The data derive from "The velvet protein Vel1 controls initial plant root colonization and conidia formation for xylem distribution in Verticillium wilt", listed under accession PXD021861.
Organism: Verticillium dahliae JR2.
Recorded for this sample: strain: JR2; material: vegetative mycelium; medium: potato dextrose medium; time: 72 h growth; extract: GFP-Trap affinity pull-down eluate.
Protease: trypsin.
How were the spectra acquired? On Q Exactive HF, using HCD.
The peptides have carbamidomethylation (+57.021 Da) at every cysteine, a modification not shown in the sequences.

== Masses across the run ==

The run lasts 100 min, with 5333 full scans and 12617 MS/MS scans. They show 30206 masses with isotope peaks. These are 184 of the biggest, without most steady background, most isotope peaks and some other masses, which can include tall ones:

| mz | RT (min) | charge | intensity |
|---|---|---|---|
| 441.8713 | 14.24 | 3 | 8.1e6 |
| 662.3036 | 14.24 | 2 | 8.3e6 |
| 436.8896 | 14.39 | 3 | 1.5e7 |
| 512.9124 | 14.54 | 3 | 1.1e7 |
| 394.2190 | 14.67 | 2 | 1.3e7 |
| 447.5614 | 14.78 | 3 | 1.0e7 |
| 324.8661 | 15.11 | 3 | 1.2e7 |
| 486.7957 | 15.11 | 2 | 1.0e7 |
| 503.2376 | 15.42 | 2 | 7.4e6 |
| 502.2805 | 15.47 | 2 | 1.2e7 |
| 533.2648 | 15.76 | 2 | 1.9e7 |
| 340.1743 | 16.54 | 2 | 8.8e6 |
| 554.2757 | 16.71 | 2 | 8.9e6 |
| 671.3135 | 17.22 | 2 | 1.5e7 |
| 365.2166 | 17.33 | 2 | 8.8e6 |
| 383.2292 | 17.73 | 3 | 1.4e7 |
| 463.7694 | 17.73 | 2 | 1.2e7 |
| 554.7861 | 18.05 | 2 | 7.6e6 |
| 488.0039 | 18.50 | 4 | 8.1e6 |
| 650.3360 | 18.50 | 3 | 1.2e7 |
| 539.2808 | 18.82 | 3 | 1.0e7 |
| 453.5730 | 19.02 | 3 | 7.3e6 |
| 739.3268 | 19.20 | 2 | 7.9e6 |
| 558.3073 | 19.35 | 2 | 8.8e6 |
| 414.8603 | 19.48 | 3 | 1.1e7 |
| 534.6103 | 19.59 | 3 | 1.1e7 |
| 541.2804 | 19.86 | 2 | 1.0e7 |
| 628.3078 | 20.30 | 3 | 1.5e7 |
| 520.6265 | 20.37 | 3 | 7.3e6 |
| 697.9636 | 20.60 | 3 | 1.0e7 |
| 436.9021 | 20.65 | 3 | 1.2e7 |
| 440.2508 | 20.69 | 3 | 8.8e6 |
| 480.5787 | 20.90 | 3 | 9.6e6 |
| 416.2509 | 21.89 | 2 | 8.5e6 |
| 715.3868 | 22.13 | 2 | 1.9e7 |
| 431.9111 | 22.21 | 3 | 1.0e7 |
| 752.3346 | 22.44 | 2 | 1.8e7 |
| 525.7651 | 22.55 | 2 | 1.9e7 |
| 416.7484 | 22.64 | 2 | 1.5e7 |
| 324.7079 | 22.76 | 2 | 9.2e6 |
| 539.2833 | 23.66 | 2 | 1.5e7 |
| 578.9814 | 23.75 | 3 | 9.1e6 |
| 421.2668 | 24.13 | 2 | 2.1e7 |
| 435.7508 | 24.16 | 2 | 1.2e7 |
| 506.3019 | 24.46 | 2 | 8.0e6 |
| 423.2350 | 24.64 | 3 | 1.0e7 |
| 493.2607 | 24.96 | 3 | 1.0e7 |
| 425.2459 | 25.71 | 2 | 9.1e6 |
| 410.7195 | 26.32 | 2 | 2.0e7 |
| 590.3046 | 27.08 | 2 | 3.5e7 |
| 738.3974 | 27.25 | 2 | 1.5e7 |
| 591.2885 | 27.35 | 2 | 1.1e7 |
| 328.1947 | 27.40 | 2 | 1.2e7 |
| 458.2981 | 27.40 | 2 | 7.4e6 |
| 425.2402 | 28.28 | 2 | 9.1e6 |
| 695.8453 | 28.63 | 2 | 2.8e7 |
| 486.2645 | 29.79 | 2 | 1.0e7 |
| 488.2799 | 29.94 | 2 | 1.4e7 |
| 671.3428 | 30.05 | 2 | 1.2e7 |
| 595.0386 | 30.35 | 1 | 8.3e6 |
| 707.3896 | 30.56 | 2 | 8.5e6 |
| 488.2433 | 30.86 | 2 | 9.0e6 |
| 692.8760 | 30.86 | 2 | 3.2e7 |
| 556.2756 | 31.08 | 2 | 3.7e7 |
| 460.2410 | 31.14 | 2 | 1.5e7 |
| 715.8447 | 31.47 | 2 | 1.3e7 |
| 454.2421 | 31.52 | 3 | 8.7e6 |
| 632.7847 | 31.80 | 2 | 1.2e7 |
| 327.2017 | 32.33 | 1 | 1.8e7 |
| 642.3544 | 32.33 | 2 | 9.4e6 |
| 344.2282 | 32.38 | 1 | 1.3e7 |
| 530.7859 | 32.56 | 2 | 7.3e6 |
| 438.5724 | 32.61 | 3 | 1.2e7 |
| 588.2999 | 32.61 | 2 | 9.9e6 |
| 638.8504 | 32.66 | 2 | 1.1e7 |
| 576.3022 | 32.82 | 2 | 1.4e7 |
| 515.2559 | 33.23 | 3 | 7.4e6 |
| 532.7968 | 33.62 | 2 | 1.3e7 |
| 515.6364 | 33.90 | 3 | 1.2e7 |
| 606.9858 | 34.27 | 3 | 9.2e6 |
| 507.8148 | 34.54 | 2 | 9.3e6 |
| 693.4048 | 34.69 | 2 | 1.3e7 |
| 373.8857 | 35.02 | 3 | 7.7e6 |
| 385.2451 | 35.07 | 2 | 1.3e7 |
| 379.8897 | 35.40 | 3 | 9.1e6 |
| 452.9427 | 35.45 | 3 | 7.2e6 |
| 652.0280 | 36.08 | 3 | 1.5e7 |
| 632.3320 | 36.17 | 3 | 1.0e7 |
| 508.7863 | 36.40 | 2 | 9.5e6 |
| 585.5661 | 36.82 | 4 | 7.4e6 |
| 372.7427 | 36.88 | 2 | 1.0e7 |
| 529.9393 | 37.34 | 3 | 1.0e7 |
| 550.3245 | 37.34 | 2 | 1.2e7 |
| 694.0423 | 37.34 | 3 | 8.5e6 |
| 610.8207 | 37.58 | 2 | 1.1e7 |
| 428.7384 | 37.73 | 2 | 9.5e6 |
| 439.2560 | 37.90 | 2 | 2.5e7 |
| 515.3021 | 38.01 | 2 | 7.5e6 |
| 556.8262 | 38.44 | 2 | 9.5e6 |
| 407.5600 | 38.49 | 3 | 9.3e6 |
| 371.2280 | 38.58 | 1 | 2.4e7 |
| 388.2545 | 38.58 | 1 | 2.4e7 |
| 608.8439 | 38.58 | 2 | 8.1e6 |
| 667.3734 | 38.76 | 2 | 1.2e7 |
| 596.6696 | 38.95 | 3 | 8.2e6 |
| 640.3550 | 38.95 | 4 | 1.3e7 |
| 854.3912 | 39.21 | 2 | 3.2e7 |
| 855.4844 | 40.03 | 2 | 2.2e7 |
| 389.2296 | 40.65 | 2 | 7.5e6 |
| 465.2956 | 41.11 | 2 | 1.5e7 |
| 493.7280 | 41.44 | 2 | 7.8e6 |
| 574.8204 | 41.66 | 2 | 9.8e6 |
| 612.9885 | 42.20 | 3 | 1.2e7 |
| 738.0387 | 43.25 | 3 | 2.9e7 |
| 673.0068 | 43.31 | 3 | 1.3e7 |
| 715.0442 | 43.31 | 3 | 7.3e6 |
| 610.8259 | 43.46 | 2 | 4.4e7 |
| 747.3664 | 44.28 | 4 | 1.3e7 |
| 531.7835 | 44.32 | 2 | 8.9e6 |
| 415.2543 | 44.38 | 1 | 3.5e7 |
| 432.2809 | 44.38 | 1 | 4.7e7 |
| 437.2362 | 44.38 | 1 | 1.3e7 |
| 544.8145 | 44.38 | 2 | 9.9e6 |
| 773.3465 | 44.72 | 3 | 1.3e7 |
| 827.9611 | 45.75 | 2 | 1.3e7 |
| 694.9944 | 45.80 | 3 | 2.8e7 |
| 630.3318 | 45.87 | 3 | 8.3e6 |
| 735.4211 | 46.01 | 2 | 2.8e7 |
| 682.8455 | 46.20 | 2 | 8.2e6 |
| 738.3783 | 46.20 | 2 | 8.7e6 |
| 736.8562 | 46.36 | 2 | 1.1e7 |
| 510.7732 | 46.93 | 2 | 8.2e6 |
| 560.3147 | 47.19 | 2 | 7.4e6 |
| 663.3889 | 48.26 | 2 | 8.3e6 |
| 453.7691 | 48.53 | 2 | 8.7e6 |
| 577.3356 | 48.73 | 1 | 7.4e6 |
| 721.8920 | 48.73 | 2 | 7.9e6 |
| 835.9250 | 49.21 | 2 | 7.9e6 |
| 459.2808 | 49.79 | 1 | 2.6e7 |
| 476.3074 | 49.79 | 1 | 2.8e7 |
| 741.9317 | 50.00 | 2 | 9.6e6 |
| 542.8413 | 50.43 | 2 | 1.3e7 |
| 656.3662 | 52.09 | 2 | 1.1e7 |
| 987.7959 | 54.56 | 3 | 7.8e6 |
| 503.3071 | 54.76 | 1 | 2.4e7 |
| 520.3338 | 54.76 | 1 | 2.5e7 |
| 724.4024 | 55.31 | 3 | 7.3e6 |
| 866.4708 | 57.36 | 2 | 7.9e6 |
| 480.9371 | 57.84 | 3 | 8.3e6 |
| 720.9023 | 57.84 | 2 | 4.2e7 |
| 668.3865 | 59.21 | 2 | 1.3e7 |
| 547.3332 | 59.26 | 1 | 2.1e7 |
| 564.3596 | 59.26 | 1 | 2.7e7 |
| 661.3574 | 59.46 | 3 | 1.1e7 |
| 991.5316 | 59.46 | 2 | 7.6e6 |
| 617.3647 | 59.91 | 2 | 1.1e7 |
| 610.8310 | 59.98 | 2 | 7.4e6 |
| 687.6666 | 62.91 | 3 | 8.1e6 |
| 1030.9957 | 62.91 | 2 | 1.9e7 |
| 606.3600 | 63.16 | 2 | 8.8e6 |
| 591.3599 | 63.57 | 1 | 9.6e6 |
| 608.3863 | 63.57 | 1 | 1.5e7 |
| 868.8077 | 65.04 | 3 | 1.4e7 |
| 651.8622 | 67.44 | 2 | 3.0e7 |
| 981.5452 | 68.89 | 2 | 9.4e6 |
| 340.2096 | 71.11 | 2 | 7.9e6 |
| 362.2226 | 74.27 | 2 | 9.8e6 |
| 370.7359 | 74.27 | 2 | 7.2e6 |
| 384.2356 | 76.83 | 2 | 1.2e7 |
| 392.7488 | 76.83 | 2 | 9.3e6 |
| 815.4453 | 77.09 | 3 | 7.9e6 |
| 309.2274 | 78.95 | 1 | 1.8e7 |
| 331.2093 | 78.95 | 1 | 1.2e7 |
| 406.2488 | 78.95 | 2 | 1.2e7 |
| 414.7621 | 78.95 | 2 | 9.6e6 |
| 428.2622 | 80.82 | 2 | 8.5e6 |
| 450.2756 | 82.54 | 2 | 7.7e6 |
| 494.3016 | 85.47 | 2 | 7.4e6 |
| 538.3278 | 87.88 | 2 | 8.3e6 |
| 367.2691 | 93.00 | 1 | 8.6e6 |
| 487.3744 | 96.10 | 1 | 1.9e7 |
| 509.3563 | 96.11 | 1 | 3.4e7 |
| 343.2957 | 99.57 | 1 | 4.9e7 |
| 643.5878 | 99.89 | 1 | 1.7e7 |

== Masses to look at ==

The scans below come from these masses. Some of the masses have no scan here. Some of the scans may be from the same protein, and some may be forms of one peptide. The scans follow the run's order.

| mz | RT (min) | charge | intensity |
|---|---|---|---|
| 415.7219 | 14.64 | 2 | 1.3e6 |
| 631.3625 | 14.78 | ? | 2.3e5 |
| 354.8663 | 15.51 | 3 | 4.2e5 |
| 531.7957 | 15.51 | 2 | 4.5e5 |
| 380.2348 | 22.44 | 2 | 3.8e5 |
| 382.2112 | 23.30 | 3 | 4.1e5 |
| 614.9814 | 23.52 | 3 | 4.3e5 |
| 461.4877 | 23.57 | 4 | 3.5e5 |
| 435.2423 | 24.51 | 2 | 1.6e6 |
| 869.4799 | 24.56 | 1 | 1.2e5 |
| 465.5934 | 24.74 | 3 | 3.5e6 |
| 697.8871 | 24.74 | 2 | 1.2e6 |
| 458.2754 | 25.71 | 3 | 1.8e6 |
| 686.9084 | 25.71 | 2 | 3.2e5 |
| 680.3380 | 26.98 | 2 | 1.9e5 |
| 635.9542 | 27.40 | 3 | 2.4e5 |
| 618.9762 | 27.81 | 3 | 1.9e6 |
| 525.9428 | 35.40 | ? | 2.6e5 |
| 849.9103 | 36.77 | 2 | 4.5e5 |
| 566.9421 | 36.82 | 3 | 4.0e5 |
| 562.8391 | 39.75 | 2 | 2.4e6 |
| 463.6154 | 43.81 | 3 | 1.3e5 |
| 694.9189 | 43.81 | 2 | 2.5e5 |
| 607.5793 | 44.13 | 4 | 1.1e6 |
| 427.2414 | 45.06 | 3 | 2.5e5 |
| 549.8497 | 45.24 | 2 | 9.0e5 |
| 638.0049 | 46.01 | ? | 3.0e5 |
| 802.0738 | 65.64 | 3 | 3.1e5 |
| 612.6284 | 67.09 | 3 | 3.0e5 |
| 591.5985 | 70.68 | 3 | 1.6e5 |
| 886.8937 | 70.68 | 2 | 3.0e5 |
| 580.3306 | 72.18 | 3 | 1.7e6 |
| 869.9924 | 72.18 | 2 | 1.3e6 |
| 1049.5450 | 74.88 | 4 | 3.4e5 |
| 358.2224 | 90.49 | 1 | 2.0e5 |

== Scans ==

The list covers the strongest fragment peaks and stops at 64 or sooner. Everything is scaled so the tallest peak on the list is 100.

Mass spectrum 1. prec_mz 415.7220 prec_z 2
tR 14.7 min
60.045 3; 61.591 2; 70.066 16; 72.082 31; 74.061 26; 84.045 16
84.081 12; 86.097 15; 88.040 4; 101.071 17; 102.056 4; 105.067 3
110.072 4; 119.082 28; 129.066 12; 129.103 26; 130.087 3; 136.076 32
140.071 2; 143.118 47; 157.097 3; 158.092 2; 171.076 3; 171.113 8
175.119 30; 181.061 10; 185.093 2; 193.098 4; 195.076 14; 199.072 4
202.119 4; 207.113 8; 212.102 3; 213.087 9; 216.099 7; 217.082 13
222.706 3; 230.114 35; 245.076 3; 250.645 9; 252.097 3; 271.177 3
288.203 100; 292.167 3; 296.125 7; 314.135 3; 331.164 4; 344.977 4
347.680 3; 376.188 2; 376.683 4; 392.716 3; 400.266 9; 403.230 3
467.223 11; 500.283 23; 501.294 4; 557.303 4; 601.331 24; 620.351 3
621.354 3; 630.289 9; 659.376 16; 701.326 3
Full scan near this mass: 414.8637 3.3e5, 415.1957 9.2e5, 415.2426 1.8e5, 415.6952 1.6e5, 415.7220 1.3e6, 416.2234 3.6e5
Best match: TQTPDIR [very high]
Peak assignments: immonium P (70.066), a1 (74.061), immonium Q-NH3 (84.045), immonium L/I (86.097), immonium D (88.040), immonium Q (101.071), y1-NH3 (158.092), y1 (175.119), a2 (202.119), b2-H2O (212.102), b2-NH3 (213.087), b2 (230.114), y4++ (250.645), y2-NH3 (271.177), y2 (288.203), y5-H2O++ (292.167), b3-NH3 (314.135), b3 (331.164), y3 (403.230), y4 (500.283), y5 (601.331)

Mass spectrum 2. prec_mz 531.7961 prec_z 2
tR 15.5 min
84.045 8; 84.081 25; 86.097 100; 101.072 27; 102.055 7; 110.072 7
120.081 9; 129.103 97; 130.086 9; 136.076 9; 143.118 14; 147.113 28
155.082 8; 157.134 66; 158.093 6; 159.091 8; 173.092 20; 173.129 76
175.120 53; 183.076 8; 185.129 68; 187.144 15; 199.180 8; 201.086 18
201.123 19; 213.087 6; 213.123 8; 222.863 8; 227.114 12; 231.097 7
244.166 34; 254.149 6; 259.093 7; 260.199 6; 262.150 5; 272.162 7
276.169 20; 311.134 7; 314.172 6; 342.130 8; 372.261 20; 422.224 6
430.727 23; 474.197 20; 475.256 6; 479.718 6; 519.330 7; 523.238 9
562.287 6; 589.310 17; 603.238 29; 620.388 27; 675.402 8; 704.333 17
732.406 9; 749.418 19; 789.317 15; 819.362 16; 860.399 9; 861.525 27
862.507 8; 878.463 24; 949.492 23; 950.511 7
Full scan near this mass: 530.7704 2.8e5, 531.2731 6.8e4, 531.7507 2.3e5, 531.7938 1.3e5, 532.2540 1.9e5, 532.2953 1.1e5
Best match: LAEETFKPK [very high]
Peak assignments: immonium E-H2O (84.045), immonium K-NH3 (84.081), immonium L/I (86.097), immonium E (102.055), immonium F (120.081), y1-H2O (129.103), y1-NH3 (130.086), y1 (147.113), a2 (157.134), b2 (185.129), y2 (244.166), b3 (314.172), y3 (372.261), y7-H2O++ (430.727), y8++ (475.256), y4 (519.330), y6 (749.418), y7 (878.463)

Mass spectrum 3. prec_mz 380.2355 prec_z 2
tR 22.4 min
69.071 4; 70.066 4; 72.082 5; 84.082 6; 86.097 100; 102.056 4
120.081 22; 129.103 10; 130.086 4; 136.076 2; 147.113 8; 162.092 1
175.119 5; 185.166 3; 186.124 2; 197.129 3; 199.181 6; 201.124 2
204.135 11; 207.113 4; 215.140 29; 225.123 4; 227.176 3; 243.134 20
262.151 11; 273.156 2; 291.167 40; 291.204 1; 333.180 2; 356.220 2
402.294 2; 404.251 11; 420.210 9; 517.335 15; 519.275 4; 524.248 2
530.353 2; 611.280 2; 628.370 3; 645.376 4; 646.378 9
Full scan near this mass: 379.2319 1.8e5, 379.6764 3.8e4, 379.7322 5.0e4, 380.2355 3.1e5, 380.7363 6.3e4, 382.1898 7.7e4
Best match: IELISGK [very high]
Peak assignments: immonium K-NH3 (84.082), immonium L/I (86.097), immonium E (102.056), y1-H2O (129.103), y1-NH3 (130.086), y1 (147.113), y2-H2O (186.124), internal LI-CO (199.181), internal IS (201.124), y2 (204.135), a2 (215.140), b2-H2O (225.123), internal LI (227.176), b2 (243.134), y3-H2O (273.156), y3 (291.167), b3 (356.220), y4 (404.251), y5 (517.335), y6-H2O (628.370), y6 (646.378)

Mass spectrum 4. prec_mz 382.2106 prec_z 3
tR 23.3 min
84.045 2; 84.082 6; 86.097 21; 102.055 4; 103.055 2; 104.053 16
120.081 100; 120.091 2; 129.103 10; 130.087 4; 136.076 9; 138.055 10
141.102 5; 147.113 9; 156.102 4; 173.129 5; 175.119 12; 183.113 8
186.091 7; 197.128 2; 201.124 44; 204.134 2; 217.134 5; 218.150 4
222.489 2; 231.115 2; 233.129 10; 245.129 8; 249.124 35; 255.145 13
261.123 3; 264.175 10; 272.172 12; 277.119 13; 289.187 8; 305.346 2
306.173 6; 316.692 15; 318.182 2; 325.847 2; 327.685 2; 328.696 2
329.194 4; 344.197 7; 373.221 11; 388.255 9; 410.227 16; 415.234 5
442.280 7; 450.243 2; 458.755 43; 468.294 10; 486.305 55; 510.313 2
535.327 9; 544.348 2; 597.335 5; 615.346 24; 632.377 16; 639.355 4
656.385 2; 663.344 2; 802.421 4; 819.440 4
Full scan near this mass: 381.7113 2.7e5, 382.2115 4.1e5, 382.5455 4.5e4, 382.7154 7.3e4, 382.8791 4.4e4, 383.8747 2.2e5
Best match: DLPYEVRPR [very high]
Peak assignments: immonium E-H2O (84.045), immonium L/I (86.097), immonium E (102.055), immonium Y (136.076), y1 (175.119), a2 (201.124), y2-NH3 (255.145), y4++ (264.175), y2 (272.172), y7+++ (306.173), y5++ (328.696), y6++ (410.227), y7-NH3++ (450.243), y7++ (458.755), y4-NH3 (510.313), y5-NH3 (639.355), y5 (656.385), y6-NH3 (802.421)

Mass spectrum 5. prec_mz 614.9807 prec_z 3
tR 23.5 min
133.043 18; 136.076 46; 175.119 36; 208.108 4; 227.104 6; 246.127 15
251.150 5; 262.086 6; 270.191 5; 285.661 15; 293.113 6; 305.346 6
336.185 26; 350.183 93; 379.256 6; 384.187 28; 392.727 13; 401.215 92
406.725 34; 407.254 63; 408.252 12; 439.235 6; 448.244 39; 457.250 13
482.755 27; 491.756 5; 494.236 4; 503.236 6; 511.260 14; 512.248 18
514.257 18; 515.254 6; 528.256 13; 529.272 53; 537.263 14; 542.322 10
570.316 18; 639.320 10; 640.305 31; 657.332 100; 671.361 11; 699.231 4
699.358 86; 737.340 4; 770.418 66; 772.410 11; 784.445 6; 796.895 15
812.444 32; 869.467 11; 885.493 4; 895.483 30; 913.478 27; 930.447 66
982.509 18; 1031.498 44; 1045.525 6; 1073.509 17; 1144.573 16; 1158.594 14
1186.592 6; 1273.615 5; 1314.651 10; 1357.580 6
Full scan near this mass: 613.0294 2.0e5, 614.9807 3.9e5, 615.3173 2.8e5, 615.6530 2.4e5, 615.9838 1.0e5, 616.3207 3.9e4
Best match: RLHYELTCLQQPER [very high]
Peak assignments: immonium C(cam) (133.043), immonium Y (136.076), y1 (175.119), internal PE (227.104), internal LH (251.150), internal TC (262.086), b2 (270.191), b4++ (285.661), internal YE (293.113), b5++ (350.183), a3 (379.256), y3-NH3 (384.187), y3 (401.215), b6++ (406.725), b3 (407.254), b7-H2O++ (448.244), b7++ (457.250), y4-H2O (511.260), y4-NH3 (512.248), b8-H2O++ (528.256), y4 (529.272), b8++ (537.263), a4 (542.322), b4 (570.316), y5-H2O (639.320), y5-NH3 (640.305), y5 (657.332), a5 (671.361), b5 (699.358), y6 (770.418), a6 (784.445), b6 (812.444), a7 (885.493), b7-H2O (895.483), b7 (913.478), y7 (930.447), y8 (1031.498), a8 (1045.525), b8 (1073.509), y9 (1144.573), b9 (1186.592), y10 (1273.615), b10 (1314.651)

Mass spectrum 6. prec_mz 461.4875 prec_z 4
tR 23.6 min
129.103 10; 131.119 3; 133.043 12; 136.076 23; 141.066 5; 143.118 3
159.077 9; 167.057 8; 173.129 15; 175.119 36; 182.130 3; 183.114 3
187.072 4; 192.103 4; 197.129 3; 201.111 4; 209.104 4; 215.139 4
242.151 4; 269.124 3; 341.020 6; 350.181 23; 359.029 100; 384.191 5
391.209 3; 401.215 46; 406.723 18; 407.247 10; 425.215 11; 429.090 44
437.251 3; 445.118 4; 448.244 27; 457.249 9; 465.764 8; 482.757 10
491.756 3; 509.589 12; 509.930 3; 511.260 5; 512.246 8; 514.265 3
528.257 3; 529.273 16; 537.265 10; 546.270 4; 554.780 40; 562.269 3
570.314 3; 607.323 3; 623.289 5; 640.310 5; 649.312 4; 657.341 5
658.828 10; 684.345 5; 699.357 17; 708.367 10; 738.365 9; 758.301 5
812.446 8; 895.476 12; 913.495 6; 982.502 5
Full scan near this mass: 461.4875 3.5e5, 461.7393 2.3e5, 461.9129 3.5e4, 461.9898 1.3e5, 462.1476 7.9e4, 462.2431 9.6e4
The same neutral mass as scan 5, at another charge and at about the same time. Shared peaks include scan 5's b6++, b7, b7++, b8++, y1, y3, y4 and y5.
Best match: RLHYELTCLQQPER [very high]
Peak assignments: immonium C(cam) (133.043), immonium Y (136.076), y1 (175.119), y3-H2O++ (192.103), internal LT-H2O (197.129), y3++ (201.111), internal LT (215.139), internal LQ (242.151), b5++ (350.181), y3-NH3 (384.191), y3 (401.215), b6++ (406.723), b3 (407.247), b7-H2O++ (448.244), b7++ (457.249), y4-H2O (511.260), y4-NH3 (512.246), b8-H2O++ (528.257), y4 (529.273), b8++ (537.265), b4 (570.314), y5-NH3 (640.310), y5 (657.341), b5 (699.357), b6 (812.446), b7-H2O (895.476), b7 (913.495)

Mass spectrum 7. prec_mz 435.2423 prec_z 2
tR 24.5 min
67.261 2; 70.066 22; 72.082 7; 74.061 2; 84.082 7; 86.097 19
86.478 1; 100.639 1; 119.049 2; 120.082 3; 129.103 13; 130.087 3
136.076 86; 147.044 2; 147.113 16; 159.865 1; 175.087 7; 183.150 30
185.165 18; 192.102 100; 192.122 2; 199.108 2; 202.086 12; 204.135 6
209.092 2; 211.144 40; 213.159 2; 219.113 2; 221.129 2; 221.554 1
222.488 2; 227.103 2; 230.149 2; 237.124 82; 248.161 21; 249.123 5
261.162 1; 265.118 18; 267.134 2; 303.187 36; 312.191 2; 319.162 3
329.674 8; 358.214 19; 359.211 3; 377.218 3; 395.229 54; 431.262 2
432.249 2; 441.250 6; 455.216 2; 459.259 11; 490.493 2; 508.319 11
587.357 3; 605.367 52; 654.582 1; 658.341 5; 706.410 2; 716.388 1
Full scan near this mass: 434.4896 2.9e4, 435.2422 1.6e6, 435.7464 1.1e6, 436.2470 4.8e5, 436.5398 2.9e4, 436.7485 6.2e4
Best match: YTPIFTK [very high]
Peak assignments: immonium P (70.066), immonium T (74.061), immonium K-NH3 (84.082), immonium L/I (86.097), immonium F (120.082), y1-H2O (129.103), y1-NH3 (130.087), immonium Y (136.076), y1 (147.113), internal PI-CO (183.150), internal TP (199.108), internal PI (211.144), internal FT-CO (221.129), y2-H2O (230.149), a2 (237.124), y2 (248.161), internal FT (249.123), internal IF (261.162), b2 (265.118), y5++ (303.187), internal TPI (312.191), internal PIF (358.214), y3-H2O (377.218), y3 (395.229), internal TPIF (459.259), y4 (508.319), y5-H2O (587.357), y5 (605.367), y6 (706.410)

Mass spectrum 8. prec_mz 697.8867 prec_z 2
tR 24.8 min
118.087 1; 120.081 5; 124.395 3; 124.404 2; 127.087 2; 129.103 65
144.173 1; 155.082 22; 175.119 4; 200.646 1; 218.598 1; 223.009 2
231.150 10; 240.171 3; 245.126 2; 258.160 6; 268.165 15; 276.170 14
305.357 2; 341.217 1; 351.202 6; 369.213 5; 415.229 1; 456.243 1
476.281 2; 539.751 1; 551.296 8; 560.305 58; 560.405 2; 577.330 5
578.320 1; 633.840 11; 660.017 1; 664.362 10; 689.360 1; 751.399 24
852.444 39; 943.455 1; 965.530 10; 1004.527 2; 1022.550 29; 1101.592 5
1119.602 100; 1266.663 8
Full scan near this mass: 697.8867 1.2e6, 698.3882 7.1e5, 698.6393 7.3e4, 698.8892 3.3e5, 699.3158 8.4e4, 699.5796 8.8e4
Best match: KFPGLTSSTTLSR [very high]
Peak assignments: immonium F (120.081), internal PG-CO (127.087), internal PG (155.082), y1 (175.119), y2-NH3 (245.126), b2-H2O (258.160), internal PGL (268.165), b2 (276.170), internal PGLT (369.213), internal PGLTS (456.243), y4 (476.281), y11-H2O++ (551.296), y11++ (560.305), y5 (577.330), y12++ (633.840), y6 (664.362), y7 (751.399), y8 (852.444), y9 (965.530), y10-H2O (1004.527), y10 (1022.550), y11-H2O (1101.592), y11 (1119.602), y12 (1266.663)

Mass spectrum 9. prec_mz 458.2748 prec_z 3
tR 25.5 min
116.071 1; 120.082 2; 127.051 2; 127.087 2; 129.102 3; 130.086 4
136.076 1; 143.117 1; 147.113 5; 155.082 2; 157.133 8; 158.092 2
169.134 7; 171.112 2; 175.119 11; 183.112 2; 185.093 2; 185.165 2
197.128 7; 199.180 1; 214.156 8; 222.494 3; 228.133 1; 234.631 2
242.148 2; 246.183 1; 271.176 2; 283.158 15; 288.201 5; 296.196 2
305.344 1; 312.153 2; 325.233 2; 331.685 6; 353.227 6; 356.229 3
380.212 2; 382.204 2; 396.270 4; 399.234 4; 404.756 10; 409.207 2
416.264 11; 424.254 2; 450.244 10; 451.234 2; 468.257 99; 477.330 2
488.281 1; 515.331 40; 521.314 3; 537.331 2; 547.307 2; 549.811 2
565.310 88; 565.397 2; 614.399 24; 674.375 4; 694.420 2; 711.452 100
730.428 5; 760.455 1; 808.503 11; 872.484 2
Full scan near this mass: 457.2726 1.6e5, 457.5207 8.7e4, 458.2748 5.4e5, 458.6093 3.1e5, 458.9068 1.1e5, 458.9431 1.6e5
Best match: RPVDPPPVVQLR [very high]
Peak assignments: y1-NH3 (158.092), internal PV-CO (169.134), y1 (175.119), internal PV (197.128), internal QL-CO (214.156), internal VQ (228.133), b4++ (234.631), internal QL (242.148), y2-NH3 (271.176), b5++ (283.158), y2 (288.201), internal PVV (296.196), internal PVD (312.153), a3 (325.233), b6++ (331.685), b3 (353.227), y6++ (356.229), b7++ (380.212), y3-NH3 (399.234), y7++ (404.756), internal PVDP (409.207), y3 (416.264), internal PVVQ (424.254), b4-H2O (450.244), b4-NH3 (451.234), b4 (468.257), y4 (515.331), b5 (565.310), y5 (614.399), y6-NH3 (694.420), y6 (711.452), y7 (808.503)

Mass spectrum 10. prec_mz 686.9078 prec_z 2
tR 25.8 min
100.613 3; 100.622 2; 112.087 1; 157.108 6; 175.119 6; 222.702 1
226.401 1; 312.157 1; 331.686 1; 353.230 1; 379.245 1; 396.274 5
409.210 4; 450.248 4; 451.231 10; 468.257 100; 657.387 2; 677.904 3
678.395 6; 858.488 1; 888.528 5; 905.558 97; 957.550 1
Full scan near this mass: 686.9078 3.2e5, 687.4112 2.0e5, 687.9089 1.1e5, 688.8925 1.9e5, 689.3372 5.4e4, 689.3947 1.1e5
Same neutral mass as scan 9, at another charge and at about the same time. Shared peaks include that scan's b3, b4, b6++ and y1.
Best match: RPVDPPPVVQLR [very high]
Peak assignments: immonium R-NH3 (112.087), y1-H2O (157.108), y1 (175.119), internal PVD (312.157), b6++ (331.686), b3 (353.230), internal PVDP (409.210), b4-H2O (450.248), b4-NH3 (451.231), b4 (468.257), parent-H2O++ (677.904), parent-NH3++ (678.395), b8 (858.488), y8-NH3 (888.528), y8 (905.558), b9 (957.550)

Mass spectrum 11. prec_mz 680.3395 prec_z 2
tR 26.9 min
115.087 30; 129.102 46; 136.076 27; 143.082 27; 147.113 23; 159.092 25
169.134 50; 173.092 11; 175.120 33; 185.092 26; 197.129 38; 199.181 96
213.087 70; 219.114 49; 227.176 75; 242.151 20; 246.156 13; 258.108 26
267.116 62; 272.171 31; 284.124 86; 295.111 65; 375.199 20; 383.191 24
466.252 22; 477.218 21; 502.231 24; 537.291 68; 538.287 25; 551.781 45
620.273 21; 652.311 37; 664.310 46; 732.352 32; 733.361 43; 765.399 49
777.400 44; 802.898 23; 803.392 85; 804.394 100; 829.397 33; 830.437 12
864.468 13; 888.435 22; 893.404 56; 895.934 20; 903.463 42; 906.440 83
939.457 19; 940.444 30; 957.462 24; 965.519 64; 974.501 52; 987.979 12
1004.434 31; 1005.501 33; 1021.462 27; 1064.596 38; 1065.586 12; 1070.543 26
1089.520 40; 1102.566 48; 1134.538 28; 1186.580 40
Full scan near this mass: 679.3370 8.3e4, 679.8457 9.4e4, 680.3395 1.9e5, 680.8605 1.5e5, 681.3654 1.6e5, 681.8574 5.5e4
Best match: AADPVELADTETK [very high]
Peak assignments: a2 (115.087), y1-H2O (129.102), b2 (143.082), y1 (147.113), b3 (258.108), y10++ (551.781), y6 (664.310), y7 (777.400), y8-H2O (888.435), y8 (906.440), y9 (1005.501), y10 (1102.566)

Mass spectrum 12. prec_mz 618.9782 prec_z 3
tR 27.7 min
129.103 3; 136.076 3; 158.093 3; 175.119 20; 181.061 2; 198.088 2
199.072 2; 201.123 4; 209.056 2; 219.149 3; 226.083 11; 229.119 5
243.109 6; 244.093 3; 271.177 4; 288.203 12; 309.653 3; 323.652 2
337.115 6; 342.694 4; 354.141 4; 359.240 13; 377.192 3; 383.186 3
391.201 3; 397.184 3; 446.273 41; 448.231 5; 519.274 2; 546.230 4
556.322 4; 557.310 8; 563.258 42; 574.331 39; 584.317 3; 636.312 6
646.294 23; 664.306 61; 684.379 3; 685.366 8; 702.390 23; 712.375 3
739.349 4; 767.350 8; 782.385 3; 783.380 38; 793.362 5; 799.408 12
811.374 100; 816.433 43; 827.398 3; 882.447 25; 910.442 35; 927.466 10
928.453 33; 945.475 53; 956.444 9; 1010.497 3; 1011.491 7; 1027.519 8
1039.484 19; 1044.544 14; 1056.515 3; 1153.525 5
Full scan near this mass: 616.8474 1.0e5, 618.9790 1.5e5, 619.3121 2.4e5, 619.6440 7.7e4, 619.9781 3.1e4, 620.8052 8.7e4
Best match: RGYADTFVENQQSALR [very high]
Peak assignments: immonium Y (136.076), y1-NH3 (158.093), y1 (175.119), internal VE-CO (201.123), internal EN-H2O (226.083), internal VE (229.119), internal NQ (243.109), internal EN (244.093), y2-NH3 (271.177), y2 (288.203), b6-H2O++ (323.652), y6-H2O++ (342.694), y3 (359.240), b3 (377.192), b7-H2O++ (397.184), y4 (446.273), b4 (448.231), b5-NH3 (546.230), y5-H2O (556.322), y5-NH3 (557.310), b5 (563.258), y5 (574.331), a6 (636.312), b6-H2O (646.294), b6 (664.306), y6-H2O (684.379), y6-NH3 (685.366), y6 (702.390), a7 (783.380), b7-H2O (793.362), y7-NH3 (799.408), b7 (811.374), y7 (816.433), a8 (882.447), b8 (910.442), y8-H2O (927.466), y8-NH3 (928.453), y8 (945.475), a9 (1011.491), y9-NH3 (1027.519), b9 (1039.484), y9 (1044.544), b10 (1153.525)

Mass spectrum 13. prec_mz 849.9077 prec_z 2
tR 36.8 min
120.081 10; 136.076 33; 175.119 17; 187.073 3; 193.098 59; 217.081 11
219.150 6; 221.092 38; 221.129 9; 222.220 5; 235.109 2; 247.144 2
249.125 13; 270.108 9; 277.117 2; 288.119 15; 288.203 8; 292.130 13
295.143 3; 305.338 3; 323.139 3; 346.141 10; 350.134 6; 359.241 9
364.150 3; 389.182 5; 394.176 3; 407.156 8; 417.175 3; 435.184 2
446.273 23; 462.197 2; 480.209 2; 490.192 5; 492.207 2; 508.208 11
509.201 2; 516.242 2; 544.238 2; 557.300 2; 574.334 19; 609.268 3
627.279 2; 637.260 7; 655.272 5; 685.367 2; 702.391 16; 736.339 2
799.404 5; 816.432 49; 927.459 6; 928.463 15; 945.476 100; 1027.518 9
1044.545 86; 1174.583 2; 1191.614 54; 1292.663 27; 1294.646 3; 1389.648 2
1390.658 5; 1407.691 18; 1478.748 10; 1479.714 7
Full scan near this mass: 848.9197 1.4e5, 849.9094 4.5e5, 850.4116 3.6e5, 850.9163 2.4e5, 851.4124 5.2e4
Against scan 12, this peptide measures about 156.11 Da lighter. Recurring here: scan 12's y2, y3, y4, y5, y6, y7, y8 and y9. Moved by the same mass: scan 12's b5 to 407.156 (b4 here), b7 to 655.272 (b6 here).
Best match: GYADTFVENQQSALR [very high]
Peak assignments: immonium F (120.081), immonium Y (136.076), y1 (175.119), internal AD (187.073), a2 (193.098), internal DT (217.081), internal FV-CO (219.150), b2 (221.092), internal TF-CO (221.129), internal YA (235.109), internal FV (247.144), internal TF (249.125), internal ADT-H2O (270.108), internal ADT (288.119), y2 (288.203), b3 (292.130), internal DTF-H2O (346.141), internal YAD (350.134), y3 (359.241), internal DTF (364.150), b4 (407.156), y4 (446.273), a5 (480.209), b5-H2O (490.192), b5 (508.208), y5-NH3 (557.300), y5 (574.334), a6 (627.279), b6-H2O (637.260), b6 (655.272), y6-NH3 (685.367), y6 (702.391), y7-NH3 (799.404), y7 (816.432), y8-H2O (927.459), y8 (945.476), y9-NH3 (1027.518), y9 (1044.545), y10-NH3 (1174.583), y10 (1191.614), y11 (1292.663), y12-NH3 (1390.658), y12 (1407.691)

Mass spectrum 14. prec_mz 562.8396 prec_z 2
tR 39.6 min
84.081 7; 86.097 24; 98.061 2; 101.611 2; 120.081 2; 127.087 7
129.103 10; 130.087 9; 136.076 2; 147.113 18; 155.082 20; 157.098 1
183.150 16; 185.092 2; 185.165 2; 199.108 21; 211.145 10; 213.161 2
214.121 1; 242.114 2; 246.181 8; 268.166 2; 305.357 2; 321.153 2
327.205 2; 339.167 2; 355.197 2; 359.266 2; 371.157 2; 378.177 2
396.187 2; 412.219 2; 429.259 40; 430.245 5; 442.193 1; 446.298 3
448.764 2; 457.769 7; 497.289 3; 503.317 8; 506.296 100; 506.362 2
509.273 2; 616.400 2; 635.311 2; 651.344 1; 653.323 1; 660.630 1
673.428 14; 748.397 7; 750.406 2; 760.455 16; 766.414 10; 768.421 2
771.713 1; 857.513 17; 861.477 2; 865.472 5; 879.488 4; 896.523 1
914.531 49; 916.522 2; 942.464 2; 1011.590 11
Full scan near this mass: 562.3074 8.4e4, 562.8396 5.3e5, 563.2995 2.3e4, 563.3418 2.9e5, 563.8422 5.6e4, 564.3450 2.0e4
Best match: IPGPSGLGSLVK [very high]
Peak assignments: immonium K-NH3 (84.081), immonium L/I (86.097), internal PG-CO (127.087), y1-H2O (129.103), y1-NH3 (130.087), y1 (147.113), internal PG (155.082), internal PS-CO (157.098), a2 (183.150), internal PS (185.092), internal LV-CO (185.165), b2 (211.145), internal LV (213.161), internal GPS (242.114), y2 (246.181), b3 (268.166), internal PGPS (339.167), internal PSGL (355.197), y3 (359.266), internal PGPSG (396.187), internal PSGLG (412.219), y9++ (429.259), y4 (446.298), y10-H2O++ (448.764), y10++ (457.769), y11-H2O++ (497.289), y5 (503.317), y11++ (506.296), b6 (509.273), y6 (616.400), y7 (673.428), b9-H2O (748.397), y8 (760.455), b9 (766.414), y9 (857.513), b10-H2O (861.477), b10 (879.488), y10-H2O (896.523), y10 (914.531), y11 (1011.590)

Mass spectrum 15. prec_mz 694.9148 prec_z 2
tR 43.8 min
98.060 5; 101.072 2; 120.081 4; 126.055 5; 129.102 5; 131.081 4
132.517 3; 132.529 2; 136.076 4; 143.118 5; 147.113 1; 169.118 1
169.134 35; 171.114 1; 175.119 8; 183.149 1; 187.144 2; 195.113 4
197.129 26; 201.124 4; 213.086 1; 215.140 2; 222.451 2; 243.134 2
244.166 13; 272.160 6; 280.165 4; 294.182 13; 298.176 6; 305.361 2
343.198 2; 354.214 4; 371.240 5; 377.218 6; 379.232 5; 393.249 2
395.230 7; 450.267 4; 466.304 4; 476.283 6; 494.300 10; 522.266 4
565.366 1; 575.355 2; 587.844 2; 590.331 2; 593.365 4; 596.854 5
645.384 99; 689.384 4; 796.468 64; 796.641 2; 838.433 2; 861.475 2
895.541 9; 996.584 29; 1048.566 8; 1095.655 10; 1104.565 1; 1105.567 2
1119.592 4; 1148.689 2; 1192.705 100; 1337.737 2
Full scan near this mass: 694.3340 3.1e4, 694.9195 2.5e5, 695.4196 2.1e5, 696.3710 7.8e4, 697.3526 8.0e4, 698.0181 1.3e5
Best match: VPPVTVPNTLPVR [very high]
Peak assignments: a2 (169.134), y1 (175.119), internal TL-CO (187.144), internal PP (195.113), b2 (197.129), internal VT (201.124), internal TL (215.140), internal PVT-H2O (280.165), b3 (294.182), internal PVT (298.176), y3-NH3 (354.214), y3 (371.240), b4 (393.249), internal PPVT (395.230), a5 (466.304), b5-H2O (476.283), b5 (494.300), b6-H2O (575.355), b6 (593.365), y11++ (596.854), y12++ (645.384), y7 (796.468), y8 (895.541), y9 (996.584), y10 (1095.655), y11 (1192.705)

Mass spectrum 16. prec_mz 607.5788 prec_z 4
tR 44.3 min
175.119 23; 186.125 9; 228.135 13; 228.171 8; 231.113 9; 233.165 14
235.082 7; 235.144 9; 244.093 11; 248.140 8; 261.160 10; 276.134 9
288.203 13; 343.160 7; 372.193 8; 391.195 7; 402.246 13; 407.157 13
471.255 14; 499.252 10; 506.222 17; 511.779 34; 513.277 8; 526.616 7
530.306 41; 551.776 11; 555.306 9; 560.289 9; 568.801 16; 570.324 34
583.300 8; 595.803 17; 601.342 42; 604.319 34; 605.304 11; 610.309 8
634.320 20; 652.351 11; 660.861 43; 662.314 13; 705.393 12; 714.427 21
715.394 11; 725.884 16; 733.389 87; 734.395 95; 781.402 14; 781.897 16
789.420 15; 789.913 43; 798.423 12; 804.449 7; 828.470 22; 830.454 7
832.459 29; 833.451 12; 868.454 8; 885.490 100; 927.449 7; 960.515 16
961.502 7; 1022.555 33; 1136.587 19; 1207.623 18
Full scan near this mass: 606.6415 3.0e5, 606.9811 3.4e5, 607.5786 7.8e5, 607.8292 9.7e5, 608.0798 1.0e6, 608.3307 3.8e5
Best match: VKVDGAYVQFLANHGNLAQNIR [very high]
Peak assignments: y1 (175.119), internal VQ (228.135), b2 (228.171), internal FL-CO (233.165), internal DGA (244.093), internal QF-CO (248.140), internal FL (261.160), internal QF (276.134), y2 (288.203), internal VDGA (343.160), internal YVQ (391.195), y3 (402.246), internal DGAY (407.157), y9++ (511.779), y4-NH3 (513.277), y4 (530.306), y10-NH3++ (560.289), y10++ (568.801), b6 (570.324), y11-NH3++ (595.803), y5 (601.342), y11++ (604.319), y12-NH3++ (652.351), y12++ (660.861), a7 (705.393), y6 (714.427), y13-NH3++ (725.884), b7 (733.389), y13++ (734.395), y14-NH3++ (789.913), y14++ (798.423), y7 (828.470), b8 (832.459), y8 (885.490), b9 (960.515), y9 (1022.555), y10 (1136.587), y11 (1207.623)

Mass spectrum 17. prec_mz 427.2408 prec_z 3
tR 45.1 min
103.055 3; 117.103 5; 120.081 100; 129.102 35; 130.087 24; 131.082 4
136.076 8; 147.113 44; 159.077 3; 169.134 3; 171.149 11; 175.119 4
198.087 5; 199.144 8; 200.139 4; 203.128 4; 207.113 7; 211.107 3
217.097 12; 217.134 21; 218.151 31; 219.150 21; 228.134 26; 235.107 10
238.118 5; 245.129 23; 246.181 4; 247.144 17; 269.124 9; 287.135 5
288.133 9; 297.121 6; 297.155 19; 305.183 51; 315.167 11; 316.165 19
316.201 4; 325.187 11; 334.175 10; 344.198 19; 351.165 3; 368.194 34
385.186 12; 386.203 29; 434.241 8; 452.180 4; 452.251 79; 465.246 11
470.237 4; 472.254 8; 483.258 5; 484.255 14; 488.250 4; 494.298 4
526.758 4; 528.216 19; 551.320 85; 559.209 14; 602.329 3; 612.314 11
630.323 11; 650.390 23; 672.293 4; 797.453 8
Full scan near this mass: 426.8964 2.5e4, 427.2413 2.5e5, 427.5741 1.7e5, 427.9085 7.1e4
Best match: VQSAPFVVFSAK [very high]
Peak assignments: immonium F (120.081), y1-H2O (129.102), y1-NH3 (130.087), internal SA-CO (131.082), y1 (147.113), internal SA (159.077), internal VV-CO (171.149), internal VV (199.144), a2 (200.139), internal FS-CO (207.113), b2-NH3 (211.107), internal FS-H2O (217.097), internal PF-CO (217.134), y2 (218.151), internal FV-CO (219.150), b2 (228.134), internal FS (235.107), internal PF (245.129), internal FV (247.144), internal QSA-H2O (269.124), internal QSA (287.135), b3-H2O (297.155), y3 (305.183), b3 (315.167), internal APF (316.165), internal VFS (334.175), internal PFV (344.198), b4-H2O (368.194), b4 (386.203), y4-H2O (434.241), y4 (452.251), b5-H2O (465.246), b5 (483.258), y5 (551.320), a6 (602.329), b6-H2O (612.314), b6 (630.323), y6 (650.390), y7 (797.453)

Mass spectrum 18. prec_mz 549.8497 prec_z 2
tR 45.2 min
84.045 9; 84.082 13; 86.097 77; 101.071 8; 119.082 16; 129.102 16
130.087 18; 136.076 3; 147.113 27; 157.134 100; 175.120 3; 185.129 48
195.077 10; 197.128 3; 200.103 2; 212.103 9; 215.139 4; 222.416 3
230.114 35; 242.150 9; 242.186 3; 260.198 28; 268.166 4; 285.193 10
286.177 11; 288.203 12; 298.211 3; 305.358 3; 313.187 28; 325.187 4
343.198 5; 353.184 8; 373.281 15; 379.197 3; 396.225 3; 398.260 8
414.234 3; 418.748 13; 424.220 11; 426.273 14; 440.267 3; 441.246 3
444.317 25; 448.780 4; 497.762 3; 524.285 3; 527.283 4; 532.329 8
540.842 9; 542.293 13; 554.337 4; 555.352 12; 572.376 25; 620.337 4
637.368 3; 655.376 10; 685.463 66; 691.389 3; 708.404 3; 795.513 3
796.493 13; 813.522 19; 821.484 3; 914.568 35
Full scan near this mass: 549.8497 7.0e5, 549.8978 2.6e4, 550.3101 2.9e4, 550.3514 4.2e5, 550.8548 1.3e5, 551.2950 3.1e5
Best match: ALTQLQAILK [very high]
Peak assignments: immonium Q-NH3 (84.045), immonium K-NH3 (84.082), immonium L/I (86.097), immonium Q (101.071), y1-H2O (129.102), y1-NH3 (130.087), y1 (147.113), a2 (157.134), b2 (185.129), internal LT-H2O (197.128), internal QA (200.103), internal TQ-H2O (212.103), internal LT (215.139), internal TQ (230.114), internal QL (242.150), y2-H2O (242.186), y2 (260.198), b3-H2O (268.166), b3 (286.177), internal AIL (298.211), internal LQA (313.187), internal LTQ-H2O (325.187), internal LTQ (343.198), y3 (373.281), b4-H2O (396.225), b4 (414.234), internal LQAI (426.273), internal QLQA (441.246), y4 (444.317), y8-H2O++ (448.780), parent-H2O++ (540.842), y5-NH3 (555.352), y5 (572.376), b6-H2O (637.368), b6 (655.376), y6 (685.463), b7-H2O (708.404), y7-NH3 (796.493), y7 (813.522), b8-H2O (821.484), y8 (914.568)

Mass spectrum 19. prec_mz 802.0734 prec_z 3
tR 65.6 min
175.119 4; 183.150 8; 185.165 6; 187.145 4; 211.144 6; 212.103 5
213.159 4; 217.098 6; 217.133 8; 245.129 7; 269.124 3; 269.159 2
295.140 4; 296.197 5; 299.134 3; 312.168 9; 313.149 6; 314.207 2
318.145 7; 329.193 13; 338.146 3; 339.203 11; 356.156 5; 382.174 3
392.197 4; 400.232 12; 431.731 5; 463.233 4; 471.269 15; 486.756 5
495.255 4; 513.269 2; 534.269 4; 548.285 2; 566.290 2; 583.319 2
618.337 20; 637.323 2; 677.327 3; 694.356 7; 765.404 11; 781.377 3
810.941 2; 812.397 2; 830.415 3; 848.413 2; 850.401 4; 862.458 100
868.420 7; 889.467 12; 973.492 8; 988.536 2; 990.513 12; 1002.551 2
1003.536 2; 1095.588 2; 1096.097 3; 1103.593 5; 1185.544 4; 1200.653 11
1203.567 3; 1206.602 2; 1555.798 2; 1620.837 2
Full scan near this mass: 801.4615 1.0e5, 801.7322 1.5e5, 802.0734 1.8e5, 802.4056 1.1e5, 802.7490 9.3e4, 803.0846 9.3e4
Best match: FSTPGGTSIGPNSPLQPFFAAPGR picked at isotope +1 [high]
Peak assignments: y1 (175.119), internal PL-CO (183.150), internal PL (211.144), internal PN (212.103), b2-H2O (217.098), internal PF-CO (217.133), internal PF (245.129), internal GPN (269.124), internal PNS (299.134), y3-NH3 (312.168), internal TPGG (313.149), b3-H2O (318.145), y3 (329.193), internal PLQ (339.203), internal GPNS (356.156), internal PFF (392.197), y4 (400.232), y8++ (431.731), internal PFFA (463.233), y5 (471.269), internal PGGTSI (513.269), internal PFFAA (534.269), y6 (618.337), y7 (765.404), b9-H2O (830.415), b9 (848.413), y8 (862.458), y9-NH3 (973.492), y9 (990.513), y10 (1103.593), b13-H2O (1185.544), y11 (1200.653), b13 (1203.567), y15 (1555.798)

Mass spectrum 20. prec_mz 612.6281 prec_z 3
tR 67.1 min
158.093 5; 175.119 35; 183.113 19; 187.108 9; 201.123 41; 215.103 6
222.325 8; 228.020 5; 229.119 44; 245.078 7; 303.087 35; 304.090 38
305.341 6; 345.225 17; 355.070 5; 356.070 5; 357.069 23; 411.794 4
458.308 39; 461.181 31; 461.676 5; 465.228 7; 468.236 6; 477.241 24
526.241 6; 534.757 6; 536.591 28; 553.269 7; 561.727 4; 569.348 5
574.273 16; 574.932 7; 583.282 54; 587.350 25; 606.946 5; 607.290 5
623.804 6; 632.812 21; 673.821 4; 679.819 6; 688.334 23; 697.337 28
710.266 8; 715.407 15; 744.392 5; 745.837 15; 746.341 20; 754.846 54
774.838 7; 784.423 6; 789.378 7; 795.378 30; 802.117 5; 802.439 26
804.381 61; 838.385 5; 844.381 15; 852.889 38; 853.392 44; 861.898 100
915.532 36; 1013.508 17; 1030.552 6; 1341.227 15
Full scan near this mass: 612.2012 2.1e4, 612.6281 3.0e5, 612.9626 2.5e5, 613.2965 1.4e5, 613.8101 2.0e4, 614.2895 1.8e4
Best match: no confident match

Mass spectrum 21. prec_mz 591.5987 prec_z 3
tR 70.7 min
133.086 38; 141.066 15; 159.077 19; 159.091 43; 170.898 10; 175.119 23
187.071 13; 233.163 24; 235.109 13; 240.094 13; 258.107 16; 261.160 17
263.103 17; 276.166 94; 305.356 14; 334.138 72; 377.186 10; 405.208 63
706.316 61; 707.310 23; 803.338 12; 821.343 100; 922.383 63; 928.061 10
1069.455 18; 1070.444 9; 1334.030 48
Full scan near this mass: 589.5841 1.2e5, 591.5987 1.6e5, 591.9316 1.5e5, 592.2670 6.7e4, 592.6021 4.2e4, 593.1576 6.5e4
Best match: ADFLEQFTDDWETR [very high]
Peak assignments: a2 (159.077), immonium W (159.091), y1 (175.119), b2 (187.071), internal FL-CO (233.163), internal DF-CO (235.109), internal EQ (258.107), internal FL (261.160), internal DF (263.103), y2 (276.166), b3 (334.138), y3 (405.208), y5 (706.316), y6 (821.343), y7 (922.383), y8 (1069.455)

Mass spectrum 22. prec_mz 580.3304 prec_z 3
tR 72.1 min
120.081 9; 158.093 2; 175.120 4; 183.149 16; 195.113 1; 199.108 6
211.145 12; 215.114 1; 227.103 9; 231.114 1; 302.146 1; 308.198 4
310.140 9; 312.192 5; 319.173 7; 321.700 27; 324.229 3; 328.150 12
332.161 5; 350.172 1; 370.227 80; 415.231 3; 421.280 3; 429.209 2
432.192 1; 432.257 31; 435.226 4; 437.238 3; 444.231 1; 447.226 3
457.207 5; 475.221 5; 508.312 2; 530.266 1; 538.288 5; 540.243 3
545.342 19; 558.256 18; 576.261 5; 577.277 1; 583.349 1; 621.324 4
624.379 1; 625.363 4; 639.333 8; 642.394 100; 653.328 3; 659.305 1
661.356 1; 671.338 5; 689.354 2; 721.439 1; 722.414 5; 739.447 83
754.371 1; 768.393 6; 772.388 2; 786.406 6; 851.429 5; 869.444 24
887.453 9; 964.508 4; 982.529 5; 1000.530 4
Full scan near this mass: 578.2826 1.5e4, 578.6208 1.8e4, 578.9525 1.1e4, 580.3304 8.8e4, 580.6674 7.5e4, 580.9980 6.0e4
Best match: TPIPETFTLPPILSGR [very high]
Peak assignments: immonium F (120.081), y1-NH3 (158.093), y1 (175.120), internal PI-CO (183.149), internal PP (195.113), b2 (199.108), internal PI (211.145), y2-NH3 (215.114), internal PE (227.103), y3-NH3 (302.146), internal PIP (308.198), internal PET-H2O (310.140), b3 (312.192), y3 (319.173), y6++ (321.700), internal PIL (324.229), internal PET (328.150), internal TFT-H2O (332.161), internal TFT (350.172), y7++ (370.227), y4-NH3 (415.231), internal LPPI (421.280), y4 (432.257), internal PIPE (437.238), internal PETF (475.221), internal PPILS (508.312), b5 (538.288), y5 (545.342), b6-H2O (621.324), y6-H2O (624.379), y6-NH3 (625.363), b6 (639.333), y6 (642.394), internal PETFTL (689.354), y7-H2O (721.439), y7 (739.447), b7-H2O (768.393), b7 (786.406), b8-H2O (869.444), b8 (887.453), b9-H2O (982.529), b9 (1000.530)

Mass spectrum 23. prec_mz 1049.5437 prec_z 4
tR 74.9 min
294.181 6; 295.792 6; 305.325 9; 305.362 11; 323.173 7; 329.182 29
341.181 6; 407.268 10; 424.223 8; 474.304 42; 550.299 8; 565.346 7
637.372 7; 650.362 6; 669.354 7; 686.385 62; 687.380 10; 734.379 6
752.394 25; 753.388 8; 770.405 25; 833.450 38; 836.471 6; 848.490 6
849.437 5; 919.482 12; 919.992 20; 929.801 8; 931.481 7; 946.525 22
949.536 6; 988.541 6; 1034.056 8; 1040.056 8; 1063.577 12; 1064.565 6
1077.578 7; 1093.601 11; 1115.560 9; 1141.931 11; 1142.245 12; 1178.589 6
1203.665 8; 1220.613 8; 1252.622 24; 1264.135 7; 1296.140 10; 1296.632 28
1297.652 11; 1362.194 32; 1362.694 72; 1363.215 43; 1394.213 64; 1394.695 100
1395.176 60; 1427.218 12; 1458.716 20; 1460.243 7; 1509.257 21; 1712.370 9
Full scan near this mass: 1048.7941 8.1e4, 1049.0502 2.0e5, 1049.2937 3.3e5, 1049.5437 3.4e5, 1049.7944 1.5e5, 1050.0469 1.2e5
Best match: VQTPAATTPPVLTGAPVSGM[+15.9949]AYLDRPAEAGYFLFPDLSVR picked at isotope +3 [high]
Peak assignments: internal PPV (294.181), b3 (329.182), internal TPAA (341.181), internal PPVL (407.268), internal YFL (424.223), y4 (474.304), b6-H2O (550.299), b7 (669.354), y6 (686.385), b8-H2O (752.394), b8-NH3 (753.388), b8 (770.405), y7 (833.450), b9-H2O (849.437), y16++ (919.482), y16++ 13C (919.992), y25+++ (929.801), y8 (946.525), b11 (1063.577), y9 (1093.601), y22-CH4SO++ (1220.613), y22++ (1252.622), y23-CH4SO++ (1264.135), y23++ (1296.140), y23++ 13C (1296.632), y25-CH4SO++ (1362.194), y25-CH4SO++ 13C (1362.694), y25++ (1394.213), b30-NH3++ (1460.243)

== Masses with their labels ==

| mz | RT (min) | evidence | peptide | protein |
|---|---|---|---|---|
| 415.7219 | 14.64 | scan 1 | TQTPDIR | vel1 |
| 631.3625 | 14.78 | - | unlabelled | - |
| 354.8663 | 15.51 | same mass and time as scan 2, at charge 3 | LAEETFKPK | Calnexin (A0A444S2V6) |
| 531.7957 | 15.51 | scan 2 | LAEETFKPK | Calnexin (A0A444S2V6) |
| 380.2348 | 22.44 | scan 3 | IELISGK | UDP-glucose 4-epimerase (A0A2J8E370) |
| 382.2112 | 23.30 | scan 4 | DLPYEVRPR | UDP-glucose 4-epimerase (A0A2J8E370) |
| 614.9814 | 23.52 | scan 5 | RLHYELTCLQQPER | vel1 |
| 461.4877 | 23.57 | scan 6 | RLHYELTCLQQPER | vel1 |
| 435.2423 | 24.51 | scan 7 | YTPIFTK | vel1 |
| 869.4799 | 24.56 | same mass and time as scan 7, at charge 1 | YTPIFTK | vel1 |
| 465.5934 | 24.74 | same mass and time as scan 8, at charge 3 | KFPGLTSSTTLSR | vel1 |
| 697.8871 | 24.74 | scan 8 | KFPGLTSSTTLSR | vel1 |
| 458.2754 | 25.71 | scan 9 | RPVDPPPVVQLR | vel1 |
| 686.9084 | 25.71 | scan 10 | RPVDPPPVVQLR | vel1 |
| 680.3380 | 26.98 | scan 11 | AADPVELADTETK | Tyrosinase copper-binding domain-containing protein (A0A2J8BUT4) |
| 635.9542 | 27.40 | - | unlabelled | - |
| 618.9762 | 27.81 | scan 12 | RGYADTFVENQQSALR | vel1 |
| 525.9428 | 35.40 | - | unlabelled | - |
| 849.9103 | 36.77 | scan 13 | GYADTFVENQQSALR | vel1 |
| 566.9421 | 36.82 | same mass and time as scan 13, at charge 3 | GYADTFVENQQSALR | vel1 |
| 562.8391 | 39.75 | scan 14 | IPGPSGLGSLVK | vel1 |
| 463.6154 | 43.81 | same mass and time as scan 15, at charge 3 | VPPVTVPNTLPVR | Tyrosinase copper-binding domain-containing protein (A0A2J8BUT4) |
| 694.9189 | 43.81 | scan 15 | VPPVTVPNTLPVR | Tyrosinase copper-binding domain-containing protein (A0A2J8BUT4) |
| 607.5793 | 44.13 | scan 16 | VKVDGAYVQFLANHGNLAQNIR | Uncharacterized protein (A0A2J8BXG0) |
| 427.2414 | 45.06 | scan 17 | VQSAPFVVFSAK | vel1 |
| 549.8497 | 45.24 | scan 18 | ALTQLQAILK | ATP synthase subunit 5, mitochondrial (A0A2J8CW02) |
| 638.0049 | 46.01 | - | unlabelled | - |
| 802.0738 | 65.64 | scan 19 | FSTPGGTSIGPNSPLQPFFAAPGR picked at isotope +1 | Tyrosinase copper-binding domain-containing protein (A0A2J8BUT4) |
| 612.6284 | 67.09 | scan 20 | unlabelled | - |
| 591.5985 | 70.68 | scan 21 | ADFLEQFTDDWETR | Calnexin (A0A444S2V6) |
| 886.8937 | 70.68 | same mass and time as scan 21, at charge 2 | ADFLEQFTDDWETR | Calnexin (A0A444S2V6) |
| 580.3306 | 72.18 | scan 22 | TPIPETFTLPPILSGR | vel1 |
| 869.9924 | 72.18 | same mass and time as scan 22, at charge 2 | TPIPETFTLPPILSGR | vel1 |
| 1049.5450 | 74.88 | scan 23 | VQTPAATTPPVLTGAPVSGM[+15.9949]AYLDRPAEAGYFLFPDLSVR picked at isotope +3 | vel1 |
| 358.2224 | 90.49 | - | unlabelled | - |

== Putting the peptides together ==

- Scans 1, 5, 6, 7, 8, 9, 10, 12, 13, 14, 17, 22 and 23: 11 peptides of Velvet-like protein 1 (vel1, I4E2I1). These scans cover residues 30-43, 58-69, 107-146, 186-210, 251-257, 437-464, 492-507 and 546-552 of its 552 residues.
- Scans 2 and 21: 2 peptides of Calnexin (VDGE_04127, A0A444S2V6). These scans cover residues 46-59 and 427-435 of its 566 residues.
- Scans 3 and 4: 2 peptides of UDP-glucose 4-epimerase (BJF96_g8849, A0A2J8E370). These scans cover residues 47-53 and 302-310 of its 373 residues.
- Scans 11, 15 and 19: 3 peptides of Tyrosinase copper-binding domain-containing protein (BJF96_g8120, A0A2J8BUT4). These scans cover residues 165-177, 328-351 and 462-474 of its 544 residues.